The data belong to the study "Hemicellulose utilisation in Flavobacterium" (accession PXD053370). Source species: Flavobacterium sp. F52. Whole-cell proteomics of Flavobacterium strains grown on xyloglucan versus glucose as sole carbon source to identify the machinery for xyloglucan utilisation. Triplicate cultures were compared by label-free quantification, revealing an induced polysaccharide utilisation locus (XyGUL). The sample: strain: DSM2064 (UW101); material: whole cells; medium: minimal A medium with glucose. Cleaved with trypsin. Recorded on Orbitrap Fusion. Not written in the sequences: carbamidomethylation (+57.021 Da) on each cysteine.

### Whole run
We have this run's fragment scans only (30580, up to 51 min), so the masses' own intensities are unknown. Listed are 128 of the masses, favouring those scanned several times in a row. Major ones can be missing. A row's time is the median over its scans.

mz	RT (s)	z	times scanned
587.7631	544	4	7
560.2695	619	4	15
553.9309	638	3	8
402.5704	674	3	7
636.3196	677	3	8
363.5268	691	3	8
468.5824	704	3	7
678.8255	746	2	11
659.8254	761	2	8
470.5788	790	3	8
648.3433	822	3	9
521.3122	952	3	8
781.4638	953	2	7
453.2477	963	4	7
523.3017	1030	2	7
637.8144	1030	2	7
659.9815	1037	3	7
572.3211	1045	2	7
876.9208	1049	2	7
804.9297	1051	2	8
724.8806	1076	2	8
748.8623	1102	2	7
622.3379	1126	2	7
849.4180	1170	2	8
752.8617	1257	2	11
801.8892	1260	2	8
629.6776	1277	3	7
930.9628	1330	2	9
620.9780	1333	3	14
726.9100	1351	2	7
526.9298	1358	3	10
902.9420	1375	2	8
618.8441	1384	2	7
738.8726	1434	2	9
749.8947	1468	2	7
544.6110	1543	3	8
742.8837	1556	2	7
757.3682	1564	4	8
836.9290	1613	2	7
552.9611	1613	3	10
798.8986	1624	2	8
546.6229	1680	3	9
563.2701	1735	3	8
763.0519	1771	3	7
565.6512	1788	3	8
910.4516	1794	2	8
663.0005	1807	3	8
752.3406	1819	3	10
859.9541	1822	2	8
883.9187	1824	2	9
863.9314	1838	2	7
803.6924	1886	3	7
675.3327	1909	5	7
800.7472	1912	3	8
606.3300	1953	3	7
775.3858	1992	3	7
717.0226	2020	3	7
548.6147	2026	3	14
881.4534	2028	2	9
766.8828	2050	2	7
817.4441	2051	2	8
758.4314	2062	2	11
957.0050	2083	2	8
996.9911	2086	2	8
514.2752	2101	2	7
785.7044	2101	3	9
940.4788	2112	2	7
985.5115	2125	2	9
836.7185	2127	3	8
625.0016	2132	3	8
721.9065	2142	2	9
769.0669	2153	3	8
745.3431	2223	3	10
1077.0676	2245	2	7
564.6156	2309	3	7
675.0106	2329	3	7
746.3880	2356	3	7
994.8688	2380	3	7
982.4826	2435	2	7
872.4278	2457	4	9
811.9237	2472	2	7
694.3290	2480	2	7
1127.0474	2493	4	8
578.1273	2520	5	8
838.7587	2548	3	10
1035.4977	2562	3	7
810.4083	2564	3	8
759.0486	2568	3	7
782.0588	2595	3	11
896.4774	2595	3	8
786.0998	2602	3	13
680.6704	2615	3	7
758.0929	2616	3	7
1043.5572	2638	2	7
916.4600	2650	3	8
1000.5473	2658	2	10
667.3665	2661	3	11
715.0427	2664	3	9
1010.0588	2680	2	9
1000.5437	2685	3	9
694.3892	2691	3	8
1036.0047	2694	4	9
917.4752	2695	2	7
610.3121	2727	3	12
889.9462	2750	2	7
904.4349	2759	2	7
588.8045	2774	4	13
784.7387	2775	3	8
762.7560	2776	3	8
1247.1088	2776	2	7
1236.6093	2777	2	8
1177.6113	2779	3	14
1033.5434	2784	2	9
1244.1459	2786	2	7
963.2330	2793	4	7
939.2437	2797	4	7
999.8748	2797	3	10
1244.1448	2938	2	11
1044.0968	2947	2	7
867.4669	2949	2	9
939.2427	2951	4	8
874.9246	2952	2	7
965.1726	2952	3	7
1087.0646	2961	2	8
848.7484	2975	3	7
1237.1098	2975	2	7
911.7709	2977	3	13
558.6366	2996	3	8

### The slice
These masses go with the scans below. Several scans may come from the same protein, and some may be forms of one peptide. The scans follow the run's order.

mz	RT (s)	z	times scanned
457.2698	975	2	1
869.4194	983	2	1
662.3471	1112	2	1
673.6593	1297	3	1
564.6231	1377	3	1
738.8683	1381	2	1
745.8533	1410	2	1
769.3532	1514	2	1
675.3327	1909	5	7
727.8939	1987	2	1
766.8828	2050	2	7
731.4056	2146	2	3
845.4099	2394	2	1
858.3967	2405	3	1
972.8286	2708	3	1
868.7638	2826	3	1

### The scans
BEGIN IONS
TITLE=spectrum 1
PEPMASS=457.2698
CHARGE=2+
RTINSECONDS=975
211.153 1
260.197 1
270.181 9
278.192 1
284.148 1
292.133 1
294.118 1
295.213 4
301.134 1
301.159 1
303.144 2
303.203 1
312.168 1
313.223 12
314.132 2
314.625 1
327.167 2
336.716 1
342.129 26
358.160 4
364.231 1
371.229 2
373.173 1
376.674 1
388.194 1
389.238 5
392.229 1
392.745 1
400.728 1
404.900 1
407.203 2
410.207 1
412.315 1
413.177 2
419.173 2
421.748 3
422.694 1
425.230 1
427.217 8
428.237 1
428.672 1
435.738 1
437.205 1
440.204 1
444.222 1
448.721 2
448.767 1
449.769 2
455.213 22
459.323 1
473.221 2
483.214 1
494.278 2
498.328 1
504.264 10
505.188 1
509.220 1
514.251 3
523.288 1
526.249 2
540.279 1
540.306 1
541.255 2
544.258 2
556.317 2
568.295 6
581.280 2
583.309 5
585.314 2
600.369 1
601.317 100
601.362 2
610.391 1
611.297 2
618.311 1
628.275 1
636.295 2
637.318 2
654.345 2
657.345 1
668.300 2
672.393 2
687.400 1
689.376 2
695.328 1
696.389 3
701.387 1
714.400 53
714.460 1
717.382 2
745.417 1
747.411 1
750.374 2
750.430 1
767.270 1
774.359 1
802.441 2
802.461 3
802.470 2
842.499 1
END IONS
Peak assignments:
y2+: 260.197
y3+: 389.238
y4+: 504.264
y5+: 601.317
y5++: 301.159
y6+: 714.400
y7+: 842.499
y7++: 421.748
b3+: 313.223
b6+: 654.345
y3-H2O+: 371.229
y5-H2O+: 583.309
y6-H2O+: 696.389
b3-H2O+: 295.213
b6-NH3+: 637.318
prec-NH3++: 448.767
PDE internal: 342.129
DEL internal: 358.160
LPDE internal: 455.213
Candidate: AKLPDELK, probability 0.99

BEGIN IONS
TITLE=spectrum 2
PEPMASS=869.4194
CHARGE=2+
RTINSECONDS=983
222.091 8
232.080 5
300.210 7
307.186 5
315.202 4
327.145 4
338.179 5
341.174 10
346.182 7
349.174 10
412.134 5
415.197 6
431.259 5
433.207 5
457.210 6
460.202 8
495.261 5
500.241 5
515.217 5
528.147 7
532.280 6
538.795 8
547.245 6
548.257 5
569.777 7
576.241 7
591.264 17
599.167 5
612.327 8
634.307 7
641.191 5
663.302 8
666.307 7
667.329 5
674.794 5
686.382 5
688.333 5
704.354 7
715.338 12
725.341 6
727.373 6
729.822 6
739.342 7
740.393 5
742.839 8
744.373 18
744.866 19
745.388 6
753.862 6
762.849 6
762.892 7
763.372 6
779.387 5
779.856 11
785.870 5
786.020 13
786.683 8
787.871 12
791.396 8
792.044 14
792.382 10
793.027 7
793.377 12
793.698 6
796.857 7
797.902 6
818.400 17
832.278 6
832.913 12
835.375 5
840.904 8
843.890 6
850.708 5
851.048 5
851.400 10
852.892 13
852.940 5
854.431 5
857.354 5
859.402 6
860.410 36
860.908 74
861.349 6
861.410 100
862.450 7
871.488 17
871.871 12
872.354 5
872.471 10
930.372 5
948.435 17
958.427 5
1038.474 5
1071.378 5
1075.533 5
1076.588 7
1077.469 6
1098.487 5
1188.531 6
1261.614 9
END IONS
Peak assignments:
y3+: 349.174
y5+: 591.264
y6+: 704.354
y7+: 818.400
y9+: 1075.533
y13++: 744.373
b6+: 663.302
b7+: 791.396
b11+: 1261.614
y4-NH3+: 460.202
y14-NH3++: 779.387
b3-H2O+: 346.182
b14-NH3++: 787.871
prec-H2O++: 860.410
prec-NH3++: 860.908
prec-NH3++ isotope: 861.410
Candidate: YSLNNAKENINQDSK, probability 0.99
Source protein: Lipoprotein carrier protein LolA (NU08_4174, A0A444VT41, Flavobacterium anhuiense)

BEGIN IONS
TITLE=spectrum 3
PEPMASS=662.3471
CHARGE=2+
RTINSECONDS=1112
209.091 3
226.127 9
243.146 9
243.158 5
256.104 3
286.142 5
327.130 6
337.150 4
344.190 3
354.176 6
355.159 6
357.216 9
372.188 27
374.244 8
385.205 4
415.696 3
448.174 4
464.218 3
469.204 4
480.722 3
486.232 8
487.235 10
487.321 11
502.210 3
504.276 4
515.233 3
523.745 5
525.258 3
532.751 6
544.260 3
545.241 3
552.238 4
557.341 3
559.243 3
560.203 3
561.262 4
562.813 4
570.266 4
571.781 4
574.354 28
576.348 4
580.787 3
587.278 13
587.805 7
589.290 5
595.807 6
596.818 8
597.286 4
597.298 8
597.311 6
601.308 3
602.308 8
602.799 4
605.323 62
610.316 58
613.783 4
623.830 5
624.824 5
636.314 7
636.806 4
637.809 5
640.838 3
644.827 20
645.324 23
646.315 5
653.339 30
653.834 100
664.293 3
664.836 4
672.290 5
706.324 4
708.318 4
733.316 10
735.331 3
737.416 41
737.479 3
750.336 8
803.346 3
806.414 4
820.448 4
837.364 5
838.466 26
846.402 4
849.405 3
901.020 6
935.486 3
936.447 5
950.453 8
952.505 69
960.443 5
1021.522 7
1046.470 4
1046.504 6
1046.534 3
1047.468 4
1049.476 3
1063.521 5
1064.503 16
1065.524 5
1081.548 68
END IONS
Peak assignments:
y3+: 374.244
y4+: 487.321
y5+: 574.354
y6+: 737.416
y7+: 838.466
y8+: 952.505
y9+: 1081.548
y10++: 605.323
b2+: 243.146
b3+: 372.188
b4+: 486.232
b5+: 587.278
b6+: 750.336
b7+: 837.364
b8+: 950.453
b9+: 1064.503
b9++: 532.751
b10++: 589.290
y3-NH3+: 357.216
y7-H2O+: 820.448
y8-NH3+: 935.486
y9-H2O+: 1063.521
y10-NH3++: 596.818
b3-H2O+: 354.176
b3-NH3+: 355.159
b4-NH3+: 469.204
b6-NH3+: 733.316
b9-H2O+: 1046.504
b9-NH3+: 1047.468
b9-H2O++: 523.745
b10-NH3++: 580.787
a3+: 344.190
prec-H2O++: 653.339
prec-NH3++: 653.834
Candidate: NKENTYSLNIK, probability 0.99

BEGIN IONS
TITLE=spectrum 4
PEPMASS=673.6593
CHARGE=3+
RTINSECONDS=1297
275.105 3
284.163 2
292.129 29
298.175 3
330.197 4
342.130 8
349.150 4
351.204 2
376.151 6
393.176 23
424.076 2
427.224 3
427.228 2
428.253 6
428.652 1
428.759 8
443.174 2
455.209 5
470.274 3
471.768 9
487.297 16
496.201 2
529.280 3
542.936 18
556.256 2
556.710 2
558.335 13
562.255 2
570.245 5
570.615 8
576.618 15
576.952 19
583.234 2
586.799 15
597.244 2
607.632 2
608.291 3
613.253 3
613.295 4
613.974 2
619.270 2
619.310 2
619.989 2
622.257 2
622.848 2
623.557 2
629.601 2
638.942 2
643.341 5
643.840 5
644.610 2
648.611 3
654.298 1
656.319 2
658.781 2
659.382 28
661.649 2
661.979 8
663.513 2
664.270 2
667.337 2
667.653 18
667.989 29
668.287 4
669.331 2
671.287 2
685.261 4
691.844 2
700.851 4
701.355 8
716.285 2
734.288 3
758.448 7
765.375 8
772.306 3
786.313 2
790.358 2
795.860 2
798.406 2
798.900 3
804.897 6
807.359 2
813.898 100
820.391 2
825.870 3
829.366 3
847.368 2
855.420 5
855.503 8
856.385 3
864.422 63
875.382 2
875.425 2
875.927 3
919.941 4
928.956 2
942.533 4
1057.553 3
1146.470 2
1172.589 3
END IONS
Peak assignments: none
Candidate: no reliable match

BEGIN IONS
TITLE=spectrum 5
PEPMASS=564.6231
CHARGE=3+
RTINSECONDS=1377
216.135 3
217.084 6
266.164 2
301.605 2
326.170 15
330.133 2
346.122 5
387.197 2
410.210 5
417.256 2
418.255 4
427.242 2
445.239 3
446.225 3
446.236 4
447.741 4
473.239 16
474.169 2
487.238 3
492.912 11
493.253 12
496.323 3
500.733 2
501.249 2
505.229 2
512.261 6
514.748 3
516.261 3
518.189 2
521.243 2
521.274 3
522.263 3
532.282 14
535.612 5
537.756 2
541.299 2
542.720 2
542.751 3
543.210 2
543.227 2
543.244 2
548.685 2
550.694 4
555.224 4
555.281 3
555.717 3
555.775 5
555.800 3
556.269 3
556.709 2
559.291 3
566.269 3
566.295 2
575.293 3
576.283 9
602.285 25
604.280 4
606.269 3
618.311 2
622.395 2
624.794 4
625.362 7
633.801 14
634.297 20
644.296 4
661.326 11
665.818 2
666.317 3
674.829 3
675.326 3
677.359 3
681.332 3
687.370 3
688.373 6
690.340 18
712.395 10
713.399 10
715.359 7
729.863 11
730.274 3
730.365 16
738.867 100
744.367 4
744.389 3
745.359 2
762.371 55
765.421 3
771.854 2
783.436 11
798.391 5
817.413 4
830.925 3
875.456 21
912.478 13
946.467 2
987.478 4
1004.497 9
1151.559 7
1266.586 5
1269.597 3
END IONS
Peak assignments:
y3+: 417.256
y4+: 532.282
y5+: 661.326
y6+: 762.371
y7+: 875.456
y8+: 1004.497
y9+: 1151.559
y9++: 576.283
y10+: 1266.586
y10++: 633.801
y11++: 690.340
y12++: 738.867
y12+++: 492.912
y13+++: 535.612
b2+: 216.135
b5+: 541.299
b6+: 688.373
b7+: 817.413
y5-NH3+: 644.296
y6-H2O+: 744.367
y8-NH3+: 987.478
y10-H2O++: 624.794
y11-H2O++: 681.332
y12-H2O++: 729.863
y12-NH3++: 730.365
b8-H2O+: 912.478
PLD internal: 326.170
TED internal: 346.122
PLDF internal: 473.239
LDFE internal: 505.229
PLDFEI internal: 715.359
y10++ isotope: 634.297
Candidate: SKPLDFEITEDRNK, probability 0.99
Source protein: BatD domain containing protein (NU08_1704, A0A444W104, Flavobacterium anhuiense)

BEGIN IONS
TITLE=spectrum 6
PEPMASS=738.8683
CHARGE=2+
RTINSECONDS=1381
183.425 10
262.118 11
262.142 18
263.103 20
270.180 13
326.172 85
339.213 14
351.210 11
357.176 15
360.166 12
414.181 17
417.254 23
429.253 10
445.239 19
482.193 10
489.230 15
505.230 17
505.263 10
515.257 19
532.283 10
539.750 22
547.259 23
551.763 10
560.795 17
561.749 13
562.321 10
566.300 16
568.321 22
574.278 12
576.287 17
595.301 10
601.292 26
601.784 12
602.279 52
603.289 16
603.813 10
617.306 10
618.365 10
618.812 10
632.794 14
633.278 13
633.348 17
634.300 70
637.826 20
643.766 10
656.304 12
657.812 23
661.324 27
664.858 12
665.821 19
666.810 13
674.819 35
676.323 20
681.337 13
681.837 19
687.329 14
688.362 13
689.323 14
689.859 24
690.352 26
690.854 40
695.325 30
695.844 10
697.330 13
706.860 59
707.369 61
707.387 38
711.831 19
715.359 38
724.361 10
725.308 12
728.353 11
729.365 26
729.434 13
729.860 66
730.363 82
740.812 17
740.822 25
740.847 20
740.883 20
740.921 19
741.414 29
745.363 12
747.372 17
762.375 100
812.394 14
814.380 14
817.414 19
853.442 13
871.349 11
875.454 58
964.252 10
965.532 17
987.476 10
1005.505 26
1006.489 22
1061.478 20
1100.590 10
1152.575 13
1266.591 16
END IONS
Against scan 5, this peptide measures about 215.13 Da lighter. Shared peaks include that scan's y3+, y4+, y5+, y6+, y7+, y9++, y10+ and y11++. Shifted by that mass: that scan's b5+ to 326.172 (b3+ here), b7+ to 602.279 (b5+ here).
Peak assignments:
y3+: 417.254
y4+: 532.283
y5+: 661.324
y6+: 762.375
y7+: 875.454
y9++: 576.287
y10+: 1266.591
y11++: 690.352
b3+: 326.172
b5+: 602.279
b6+: 715.359
b11++: 665.821
y4-NH3+: 515.257
y8-NH3+: 987.476
y11-H2O++: 681.337
y11-NH3++: 681.837
prec-H2O++: 729.860
prec-NH3++: 730.363
LDFE internal: 505.230
y11++ isotope: 690.854
Candidate: PLDFEITEDRNK, probability 0.99
Source protein: BatD domain containing protein (NU08_1704, A0A444W104, Flavobacterium anhuiense)

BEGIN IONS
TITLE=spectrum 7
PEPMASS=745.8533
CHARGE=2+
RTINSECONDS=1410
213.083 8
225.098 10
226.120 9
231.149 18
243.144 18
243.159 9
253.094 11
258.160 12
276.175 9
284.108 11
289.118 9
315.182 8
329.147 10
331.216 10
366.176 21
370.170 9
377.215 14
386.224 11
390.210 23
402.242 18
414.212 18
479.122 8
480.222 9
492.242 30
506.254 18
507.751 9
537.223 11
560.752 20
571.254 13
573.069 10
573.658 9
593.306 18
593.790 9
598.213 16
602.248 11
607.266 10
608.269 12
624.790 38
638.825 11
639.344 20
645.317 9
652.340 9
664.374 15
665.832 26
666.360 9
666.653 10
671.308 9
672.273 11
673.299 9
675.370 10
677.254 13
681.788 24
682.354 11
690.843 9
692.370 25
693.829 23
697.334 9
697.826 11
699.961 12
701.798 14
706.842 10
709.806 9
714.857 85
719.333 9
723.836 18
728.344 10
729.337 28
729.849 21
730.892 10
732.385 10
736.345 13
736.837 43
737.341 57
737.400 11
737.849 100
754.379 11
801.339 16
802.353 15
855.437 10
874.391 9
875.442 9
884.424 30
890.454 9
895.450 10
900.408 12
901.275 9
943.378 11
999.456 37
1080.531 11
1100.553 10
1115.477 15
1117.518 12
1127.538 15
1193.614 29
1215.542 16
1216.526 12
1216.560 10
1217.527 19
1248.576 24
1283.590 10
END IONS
Peak assignments:
y5+: 639.344
y10+: 1248.576
y10++: 624.790
b2+: 243.144
b2-NH3+: 226.120
prec-NH3++: 737.341
prec-NH3++ isotope: 737.849
Candidate: NKPDFYSYTVEK, probability 0.35 or KFTNDMTSYNIR selected as M+1, probability 0.10

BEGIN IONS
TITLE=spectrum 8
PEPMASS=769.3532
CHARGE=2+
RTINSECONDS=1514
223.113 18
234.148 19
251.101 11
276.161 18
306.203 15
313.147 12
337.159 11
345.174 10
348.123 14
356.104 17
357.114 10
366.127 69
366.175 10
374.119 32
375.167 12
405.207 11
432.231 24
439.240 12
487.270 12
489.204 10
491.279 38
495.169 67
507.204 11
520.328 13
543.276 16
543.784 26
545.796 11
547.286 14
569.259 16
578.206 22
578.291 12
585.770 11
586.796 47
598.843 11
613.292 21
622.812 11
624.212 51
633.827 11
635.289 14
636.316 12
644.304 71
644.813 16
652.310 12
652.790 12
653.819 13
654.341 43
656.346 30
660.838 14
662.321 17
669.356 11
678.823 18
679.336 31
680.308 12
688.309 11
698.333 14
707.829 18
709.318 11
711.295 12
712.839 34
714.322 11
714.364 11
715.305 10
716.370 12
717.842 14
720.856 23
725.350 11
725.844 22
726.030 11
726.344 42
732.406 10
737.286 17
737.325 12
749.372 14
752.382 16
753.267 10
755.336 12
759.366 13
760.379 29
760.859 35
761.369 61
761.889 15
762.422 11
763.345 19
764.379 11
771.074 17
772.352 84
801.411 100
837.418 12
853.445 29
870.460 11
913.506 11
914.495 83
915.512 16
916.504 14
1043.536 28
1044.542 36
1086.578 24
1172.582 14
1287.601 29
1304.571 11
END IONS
Peak assignments:
y2+: 234.148
y4+: 491.279
y5+: 654.341
y6+: 801.411
y7+: 914.495
y8+: 1043.536
y9+: 1172.582
y9++: 586.796
y10+: 1287.601
y10++: 644.304
y11++: 725.844
b2+: 251.101
b3+: 366.127
b4+: 495.169
b5+: 624.212
b6+: 737.286
b10+: 1304.571
b10++: 652.790
y3-H2O+: 345.174
y9-NH3++: 578.291
b3-H2O+: 348.123
DEE internal: 374.119
y8+ isotope: 1044.542
Candidate: SYDEELFYKESK, probability 0.99

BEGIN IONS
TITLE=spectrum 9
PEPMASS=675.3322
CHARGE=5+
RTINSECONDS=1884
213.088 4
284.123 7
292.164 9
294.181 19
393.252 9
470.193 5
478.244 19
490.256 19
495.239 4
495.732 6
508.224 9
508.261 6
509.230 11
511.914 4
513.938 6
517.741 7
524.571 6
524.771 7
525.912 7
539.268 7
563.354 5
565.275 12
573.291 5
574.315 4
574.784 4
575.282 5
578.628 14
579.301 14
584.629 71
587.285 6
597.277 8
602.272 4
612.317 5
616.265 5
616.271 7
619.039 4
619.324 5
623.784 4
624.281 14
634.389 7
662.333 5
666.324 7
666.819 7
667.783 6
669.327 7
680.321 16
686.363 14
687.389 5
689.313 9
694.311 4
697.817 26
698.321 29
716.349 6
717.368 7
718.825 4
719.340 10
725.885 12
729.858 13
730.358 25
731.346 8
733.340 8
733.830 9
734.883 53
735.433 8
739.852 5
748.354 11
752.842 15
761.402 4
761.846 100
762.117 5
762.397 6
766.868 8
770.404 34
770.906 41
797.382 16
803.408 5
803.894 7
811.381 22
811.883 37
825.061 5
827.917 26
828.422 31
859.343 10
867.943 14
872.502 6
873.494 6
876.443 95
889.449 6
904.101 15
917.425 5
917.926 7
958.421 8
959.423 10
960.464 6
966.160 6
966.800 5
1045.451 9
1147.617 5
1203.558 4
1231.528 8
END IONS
Peak assignments:
y2+: 294.181
y3+: 393.252
y5+: 563.354
y6+: 634.389
y7+: 735.433
y8+: 872.502
y10+: 1147.617
y10++: 574.315
y12++: 686.363
y13++: 734.883
y13+++: 490.256
y14++: 770.404
y14+++: 513.938
y15++: 827.917
y16++: 876.443
y16+++: 584.629
b2+: 292.164
b3+: 478.244
b4+: 565.275
b12++: 697.817
b13++: 733.340
b14++: 761.846
b15++: 811.381
b17++: 917.425
y13-H2O++: 725.885
y14-H2O++: 761.402
y16-NH3++: 867.943
b12-NH3++: 689.313
b14-H2O++: 752.842
PD internal: 213.088
PDA internal: 284.123
PSHFQ internal: 597.277
b12++ isotope: 698.321
y14++ isotope: 770.906
b15++ isotope: 811.883
y15++ isotope: 828.422
b17++ isotope: 917.926
Candidate: YKWSVSGDREDAAGVPDAPSHFQHTAGLVFK, probability 0.99

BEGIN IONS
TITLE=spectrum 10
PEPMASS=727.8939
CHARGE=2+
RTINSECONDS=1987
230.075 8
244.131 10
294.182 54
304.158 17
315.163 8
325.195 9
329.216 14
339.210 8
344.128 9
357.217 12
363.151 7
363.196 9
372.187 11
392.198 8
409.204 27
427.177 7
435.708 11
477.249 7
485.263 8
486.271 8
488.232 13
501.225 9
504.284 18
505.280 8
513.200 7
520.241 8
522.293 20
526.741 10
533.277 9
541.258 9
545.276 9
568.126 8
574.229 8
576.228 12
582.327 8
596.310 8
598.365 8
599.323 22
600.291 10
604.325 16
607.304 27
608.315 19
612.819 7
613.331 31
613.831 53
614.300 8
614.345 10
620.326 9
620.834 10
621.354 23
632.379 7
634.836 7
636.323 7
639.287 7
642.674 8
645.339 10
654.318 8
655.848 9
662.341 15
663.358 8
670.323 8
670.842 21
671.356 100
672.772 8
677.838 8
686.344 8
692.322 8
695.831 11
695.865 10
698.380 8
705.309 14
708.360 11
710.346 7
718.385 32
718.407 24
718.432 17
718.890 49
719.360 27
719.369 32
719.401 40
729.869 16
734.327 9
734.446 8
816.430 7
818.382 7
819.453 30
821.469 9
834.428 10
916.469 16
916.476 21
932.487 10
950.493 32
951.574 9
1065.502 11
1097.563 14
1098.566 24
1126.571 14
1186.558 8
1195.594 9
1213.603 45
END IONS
Peak assignments:
y2+: 294.182
y3+: 409.204
y4+: 522.293
y5+: 621.354
y6+: 734.446
y9+: 1126.571
y10+: 1213.603
y11++: 671.356
b3+: 329.216
b5+: 607.304
b7+: 834.428
y4-H2O+: 504.284
y5-NH3+: 604.325
y10-H2O+: 1195.594
y11-H2O++: 662.341
b7-H2O+: 816.430
b8-NH3+: 916.476
prec-H2O++: 718.890
prec-NH3++: 719.369
Candidate: IKSYDNIVIDFK, probability 0.99
Source protein: Lipoprotein carrier protein LolA (NU08_4174, A0A444VT41, Flavobacterium anhuiense)

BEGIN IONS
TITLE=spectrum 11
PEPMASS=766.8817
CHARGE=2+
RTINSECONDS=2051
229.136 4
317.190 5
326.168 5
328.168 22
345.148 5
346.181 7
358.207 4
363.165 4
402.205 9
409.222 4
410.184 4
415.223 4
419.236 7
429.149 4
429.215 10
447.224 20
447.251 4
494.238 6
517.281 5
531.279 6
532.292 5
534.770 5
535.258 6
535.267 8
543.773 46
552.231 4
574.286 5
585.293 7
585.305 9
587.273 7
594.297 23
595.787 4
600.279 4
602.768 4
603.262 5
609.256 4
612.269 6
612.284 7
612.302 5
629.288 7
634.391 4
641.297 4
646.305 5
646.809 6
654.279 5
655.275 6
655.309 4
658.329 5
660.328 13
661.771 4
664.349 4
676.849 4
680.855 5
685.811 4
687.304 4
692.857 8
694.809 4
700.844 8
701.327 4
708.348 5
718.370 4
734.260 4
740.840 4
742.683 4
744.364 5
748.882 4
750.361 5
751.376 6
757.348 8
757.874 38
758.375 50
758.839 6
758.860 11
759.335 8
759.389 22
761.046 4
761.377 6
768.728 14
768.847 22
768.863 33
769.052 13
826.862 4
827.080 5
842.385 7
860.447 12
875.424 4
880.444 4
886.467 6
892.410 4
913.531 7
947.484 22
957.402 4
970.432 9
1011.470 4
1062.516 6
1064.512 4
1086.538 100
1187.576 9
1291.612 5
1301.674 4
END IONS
Peak assignments:
y4+: 531.279
y5+: 660.328
y6+: 759.389
y7+: 860.447
y9+: 1086.538
y9++: 543.773
y10+: 1187.576
y10++: 594.297
b3+: 346.181
b4+: 447.224
y9-H2O++: 534.770
y9-NH3++: 535.258
y10-H2O++: 585.293
y12-NH3++: 692.857
b3-H2O+: 328.168
b4-H2O+: 429.215
b6-H2O+: 655.309
prec-H2O++: 757.874
prec-NH3++: 758.375
Candidate: MTLTPETVENLER, probability 0.99
Source protein: BatD domain containing protein (NU08_1704, A0A444W104, Flavobacterium anhuiense)

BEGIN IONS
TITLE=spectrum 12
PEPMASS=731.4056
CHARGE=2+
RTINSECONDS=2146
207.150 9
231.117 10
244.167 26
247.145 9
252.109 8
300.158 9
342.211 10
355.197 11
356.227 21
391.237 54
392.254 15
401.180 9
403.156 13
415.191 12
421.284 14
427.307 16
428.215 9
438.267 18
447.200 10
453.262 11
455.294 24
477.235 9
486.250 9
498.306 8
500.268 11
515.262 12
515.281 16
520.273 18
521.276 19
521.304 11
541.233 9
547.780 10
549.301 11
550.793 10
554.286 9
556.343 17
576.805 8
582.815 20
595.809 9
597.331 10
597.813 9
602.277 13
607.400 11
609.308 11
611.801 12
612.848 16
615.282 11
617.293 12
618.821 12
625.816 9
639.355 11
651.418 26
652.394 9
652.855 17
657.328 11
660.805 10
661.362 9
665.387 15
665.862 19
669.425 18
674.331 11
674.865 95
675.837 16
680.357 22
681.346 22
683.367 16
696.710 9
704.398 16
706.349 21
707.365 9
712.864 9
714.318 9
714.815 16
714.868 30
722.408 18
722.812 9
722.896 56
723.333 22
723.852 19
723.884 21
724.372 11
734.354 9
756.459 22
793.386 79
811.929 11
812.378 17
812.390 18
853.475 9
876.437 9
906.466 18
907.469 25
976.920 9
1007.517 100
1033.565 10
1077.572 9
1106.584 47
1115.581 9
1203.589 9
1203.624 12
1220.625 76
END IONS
Peak assignments:
y2+: 244.167
y3+: 391.237
y4+: 520.273
y5+: 706.349
y6+: 793.386
y7+: 906.466
y8+: 1007.517
y9+: 1106.584
y10+: 1220.625
y11++: 674.865
b3+: 356.227
b4+: 455.294
b5+: 556.343
b6+: 669.425
b7+: 756.459
y10-NH3+: 1203.589
y11-H2O++: 665.862
b4-NH3+: 438.267
b6-H2O+: 651.418
b6-NH3+: 652.394
prec-H2O++: 722.408
prec-NH3++: 722.896
KNV internal: 342.211
SWE internal: 403.156
Candidate: LKNVTLSWEFPK, probability 0.99

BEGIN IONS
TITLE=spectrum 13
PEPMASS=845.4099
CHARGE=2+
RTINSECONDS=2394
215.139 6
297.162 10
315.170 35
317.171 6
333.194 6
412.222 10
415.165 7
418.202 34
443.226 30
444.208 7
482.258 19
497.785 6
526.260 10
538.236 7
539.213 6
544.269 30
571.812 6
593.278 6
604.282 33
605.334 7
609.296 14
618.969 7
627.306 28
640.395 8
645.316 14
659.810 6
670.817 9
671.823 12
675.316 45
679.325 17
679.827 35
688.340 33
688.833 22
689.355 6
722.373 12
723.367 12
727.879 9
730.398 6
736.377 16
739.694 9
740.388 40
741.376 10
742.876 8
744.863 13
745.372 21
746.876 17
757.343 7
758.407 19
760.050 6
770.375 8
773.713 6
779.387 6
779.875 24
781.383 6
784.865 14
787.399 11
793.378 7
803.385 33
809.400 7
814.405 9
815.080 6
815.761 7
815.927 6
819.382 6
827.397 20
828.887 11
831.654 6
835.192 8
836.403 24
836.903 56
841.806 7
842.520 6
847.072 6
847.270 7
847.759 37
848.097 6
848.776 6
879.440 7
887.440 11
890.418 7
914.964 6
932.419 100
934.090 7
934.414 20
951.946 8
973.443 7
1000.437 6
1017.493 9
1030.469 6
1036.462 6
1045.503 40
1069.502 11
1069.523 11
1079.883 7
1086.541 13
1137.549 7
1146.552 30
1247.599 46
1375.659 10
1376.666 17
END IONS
Peak assignments:
y3+: 418.202
y4+: 604.282
y5+: 675.316
y6+: 803.385
y7+: 932.419
y8+: 1045.503
y9+: 1146.552
y10+: 1247.599
y11+: 1375.659
y11++: 688.340
y12++: 744.863
b3+: 315.170
b4+: 443.226
b5+: 544.269
b6+: 645.316
b7+: 758.407
b8+: 887.440
b10+: 1086.541
y11-H2O++: 679.325
y11-NH3++: 679.827
y12-NH3++: 736.377
y13-H2O++: 779.387
y13-NH3++: 779.875
b5-H2O+: 526.260
b6-H2O+: 627.306
b7-H2O+: 740.388
b7-NH3+: 741.376
b10-NH3+: 1069.523
prec-H2O++: 836.403
prec-NH3++: 836.903
TI internal: 215.139
Candidate: NSLQTTIEQAWENR, probability 0.99

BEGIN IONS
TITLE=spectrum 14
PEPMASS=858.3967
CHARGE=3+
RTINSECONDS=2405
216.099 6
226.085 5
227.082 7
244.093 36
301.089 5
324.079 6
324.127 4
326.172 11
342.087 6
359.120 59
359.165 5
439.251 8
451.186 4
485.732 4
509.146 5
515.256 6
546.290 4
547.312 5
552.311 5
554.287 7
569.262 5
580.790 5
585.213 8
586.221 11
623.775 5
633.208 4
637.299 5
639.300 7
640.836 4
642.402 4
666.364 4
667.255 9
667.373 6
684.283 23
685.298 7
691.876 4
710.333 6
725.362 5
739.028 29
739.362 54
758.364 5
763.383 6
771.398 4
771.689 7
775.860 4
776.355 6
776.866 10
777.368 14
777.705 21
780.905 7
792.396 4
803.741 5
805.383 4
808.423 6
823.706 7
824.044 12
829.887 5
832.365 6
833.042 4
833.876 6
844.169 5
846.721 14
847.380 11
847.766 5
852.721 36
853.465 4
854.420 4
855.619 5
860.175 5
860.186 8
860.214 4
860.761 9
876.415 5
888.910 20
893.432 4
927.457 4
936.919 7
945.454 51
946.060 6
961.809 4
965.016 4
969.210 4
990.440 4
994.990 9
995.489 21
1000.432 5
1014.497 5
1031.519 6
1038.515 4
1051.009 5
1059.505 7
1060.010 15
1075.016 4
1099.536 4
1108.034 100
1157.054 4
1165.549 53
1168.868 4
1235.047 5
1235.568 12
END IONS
Peak assignments:
y4+: 552.311
y9+: 1031.519
y12++: 710.333
y14++: 832.365
y15++: 888.910
y16++: 945.454
y17++: 994.990
y18++: 1059.505
y19++: 1108.034
y19+++: 739.028
y20++: 1165.549
y20+++: 777.368
b2+: 244.093
b3+: 359.120
b5+: 585.213
b6+: 684.283
y9-NH3+: 1014.497
y18-NH3++: 1051.009
y19-NH3++: 1099.536
y20-NH3++: 1157.054
b2-H2O+: 226.085
b3-NH3+: 342.087
b6-NH3+: 667.255
b8-NH3+: 893.432
a2+: 216.099
prec-NH3+++: 852.721
EGH internal: 324.127
PEV internal: 326.172
PEVI internal: 439.251
y19+++ isotope: 739.362
y20+++ isotope: 777.705
y17++ isotope: 995.489
y18++ isotope: 1060.010
Candidate: NEDPEVILDEMEQGVEGHNYKK, probability 0.90

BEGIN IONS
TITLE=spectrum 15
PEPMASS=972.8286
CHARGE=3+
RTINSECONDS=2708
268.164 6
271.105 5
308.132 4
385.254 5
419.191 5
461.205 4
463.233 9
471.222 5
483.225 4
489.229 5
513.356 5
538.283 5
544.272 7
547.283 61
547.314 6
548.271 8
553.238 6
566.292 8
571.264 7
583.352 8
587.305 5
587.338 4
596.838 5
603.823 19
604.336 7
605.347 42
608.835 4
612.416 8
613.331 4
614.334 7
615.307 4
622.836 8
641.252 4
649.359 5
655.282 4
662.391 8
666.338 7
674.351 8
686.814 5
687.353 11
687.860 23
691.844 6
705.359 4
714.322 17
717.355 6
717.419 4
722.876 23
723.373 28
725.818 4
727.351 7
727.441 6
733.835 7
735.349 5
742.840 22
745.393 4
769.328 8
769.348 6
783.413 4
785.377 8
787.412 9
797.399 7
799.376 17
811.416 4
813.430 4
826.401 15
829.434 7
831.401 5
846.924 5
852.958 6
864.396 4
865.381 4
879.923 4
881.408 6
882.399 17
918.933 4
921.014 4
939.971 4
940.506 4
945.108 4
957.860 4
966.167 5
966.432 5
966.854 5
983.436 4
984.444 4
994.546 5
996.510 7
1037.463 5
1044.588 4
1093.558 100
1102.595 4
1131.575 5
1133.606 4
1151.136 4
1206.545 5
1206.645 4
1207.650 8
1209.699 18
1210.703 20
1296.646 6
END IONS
Peak assignments: none
Candidate: unknown

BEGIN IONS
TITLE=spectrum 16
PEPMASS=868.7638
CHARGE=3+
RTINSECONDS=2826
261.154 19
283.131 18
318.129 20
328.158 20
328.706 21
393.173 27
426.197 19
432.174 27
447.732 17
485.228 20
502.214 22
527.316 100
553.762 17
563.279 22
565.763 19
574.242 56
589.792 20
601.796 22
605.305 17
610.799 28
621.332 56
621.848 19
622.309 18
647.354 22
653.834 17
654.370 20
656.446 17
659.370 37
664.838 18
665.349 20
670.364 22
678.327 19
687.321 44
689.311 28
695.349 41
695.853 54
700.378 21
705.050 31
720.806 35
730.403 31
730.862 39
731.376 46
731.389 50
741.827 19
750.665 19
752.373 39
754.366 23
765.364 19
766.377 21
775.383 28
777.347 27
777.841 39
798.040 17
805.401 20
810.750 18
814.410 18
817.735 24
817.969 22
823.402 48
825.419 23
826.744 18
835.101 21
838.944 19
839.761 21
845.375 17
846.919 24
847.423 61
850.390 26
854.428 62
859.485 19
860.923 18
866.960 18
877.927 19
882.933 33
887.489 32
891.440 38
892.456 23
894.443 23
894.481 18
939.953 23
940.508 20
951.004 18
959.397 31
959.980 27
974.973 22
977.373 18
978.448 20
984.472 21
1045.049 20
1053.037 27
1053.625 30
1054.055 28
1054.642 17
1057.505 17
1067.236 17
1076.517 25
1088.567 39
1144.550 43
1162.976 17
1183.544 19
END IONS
Peak assignments:
y5+: 621.332
y6+: 752.373
y7+: 823.402
y8+: 894.443
y8++: 447.732
y9+: 1057.505
y10+: 1144.550
y12++: 664.838
y16++: 877.927
b4+: 432.174
b6+: 574.242
b7+: 687.321
b8+: 850.390
b9+: 978.448
y7-H2O+: 805.401
Candidate: NSETAALYQQLGLASYAAMEAFVR, probability 0.99
Probably co-isolated: DSDLAGFNSDRFDIPLLAEELLR, charge 3, m/z 869.44; its peaks: b5+ 502.214, y5+ 659.370, y6+ 730.403, y9+ 1053.625

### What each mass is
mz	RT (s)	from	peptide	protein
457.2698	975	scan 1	AKLPDELK	-
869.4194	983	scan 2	YSLNNAKENINQDSK	Lipoprotein carrier protein LolA (A0A444VT41)
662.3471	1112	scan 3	NKENTYSLNIK	-
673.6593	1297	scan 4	unknown	-
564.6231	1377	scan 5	SKPLDFEITEDRNK	BatD domain containing protein (A0A444W104)
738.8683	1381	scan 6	PLDFEITEDRNK	BatD domain containing protein (A0A444W104)
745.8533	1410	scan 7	NKPDFYSYTVEK (only a guess)	-
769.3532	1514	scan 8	SYDEELFYKESK	-
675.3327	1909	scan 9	YKWSVSGDREDAAGVPDAPSHFQHTAGLVFK	-
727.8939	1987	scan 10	IKSYDNIVIDFK	Lipoprotein carrier protein LolA (A0A444VT41)
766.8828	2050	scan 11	MTLTPETVENLER	BatD domain containing protein (A0A444W104)
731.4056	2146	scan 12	LKNVTLSWEFPK	-
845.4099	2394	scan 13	NSLQTTIEQAWENR	-
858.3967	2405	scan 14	NEDPEVILDEMEQGVEGHNYKK	-
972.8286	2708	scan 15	unknown	-
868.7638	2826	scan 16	NSETAALYQQLGLASYAAMEAFVR	-

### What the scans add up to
- Scans 2 and 10: 2 peptides of Lipoprotein carrier protein LolA (NU08_4174, A0A444VT41, Flavobacterium anhuiense). These scans cover residues 52-78 of its 230 residues.
- Scans 5, 6 and 11: 3 peptides of BatD domain containing protein (NU08_1704, A0A444W104, Flavobacterium anhuiense). These scans cover residues 251-263 and 276-289 of its 545 residues.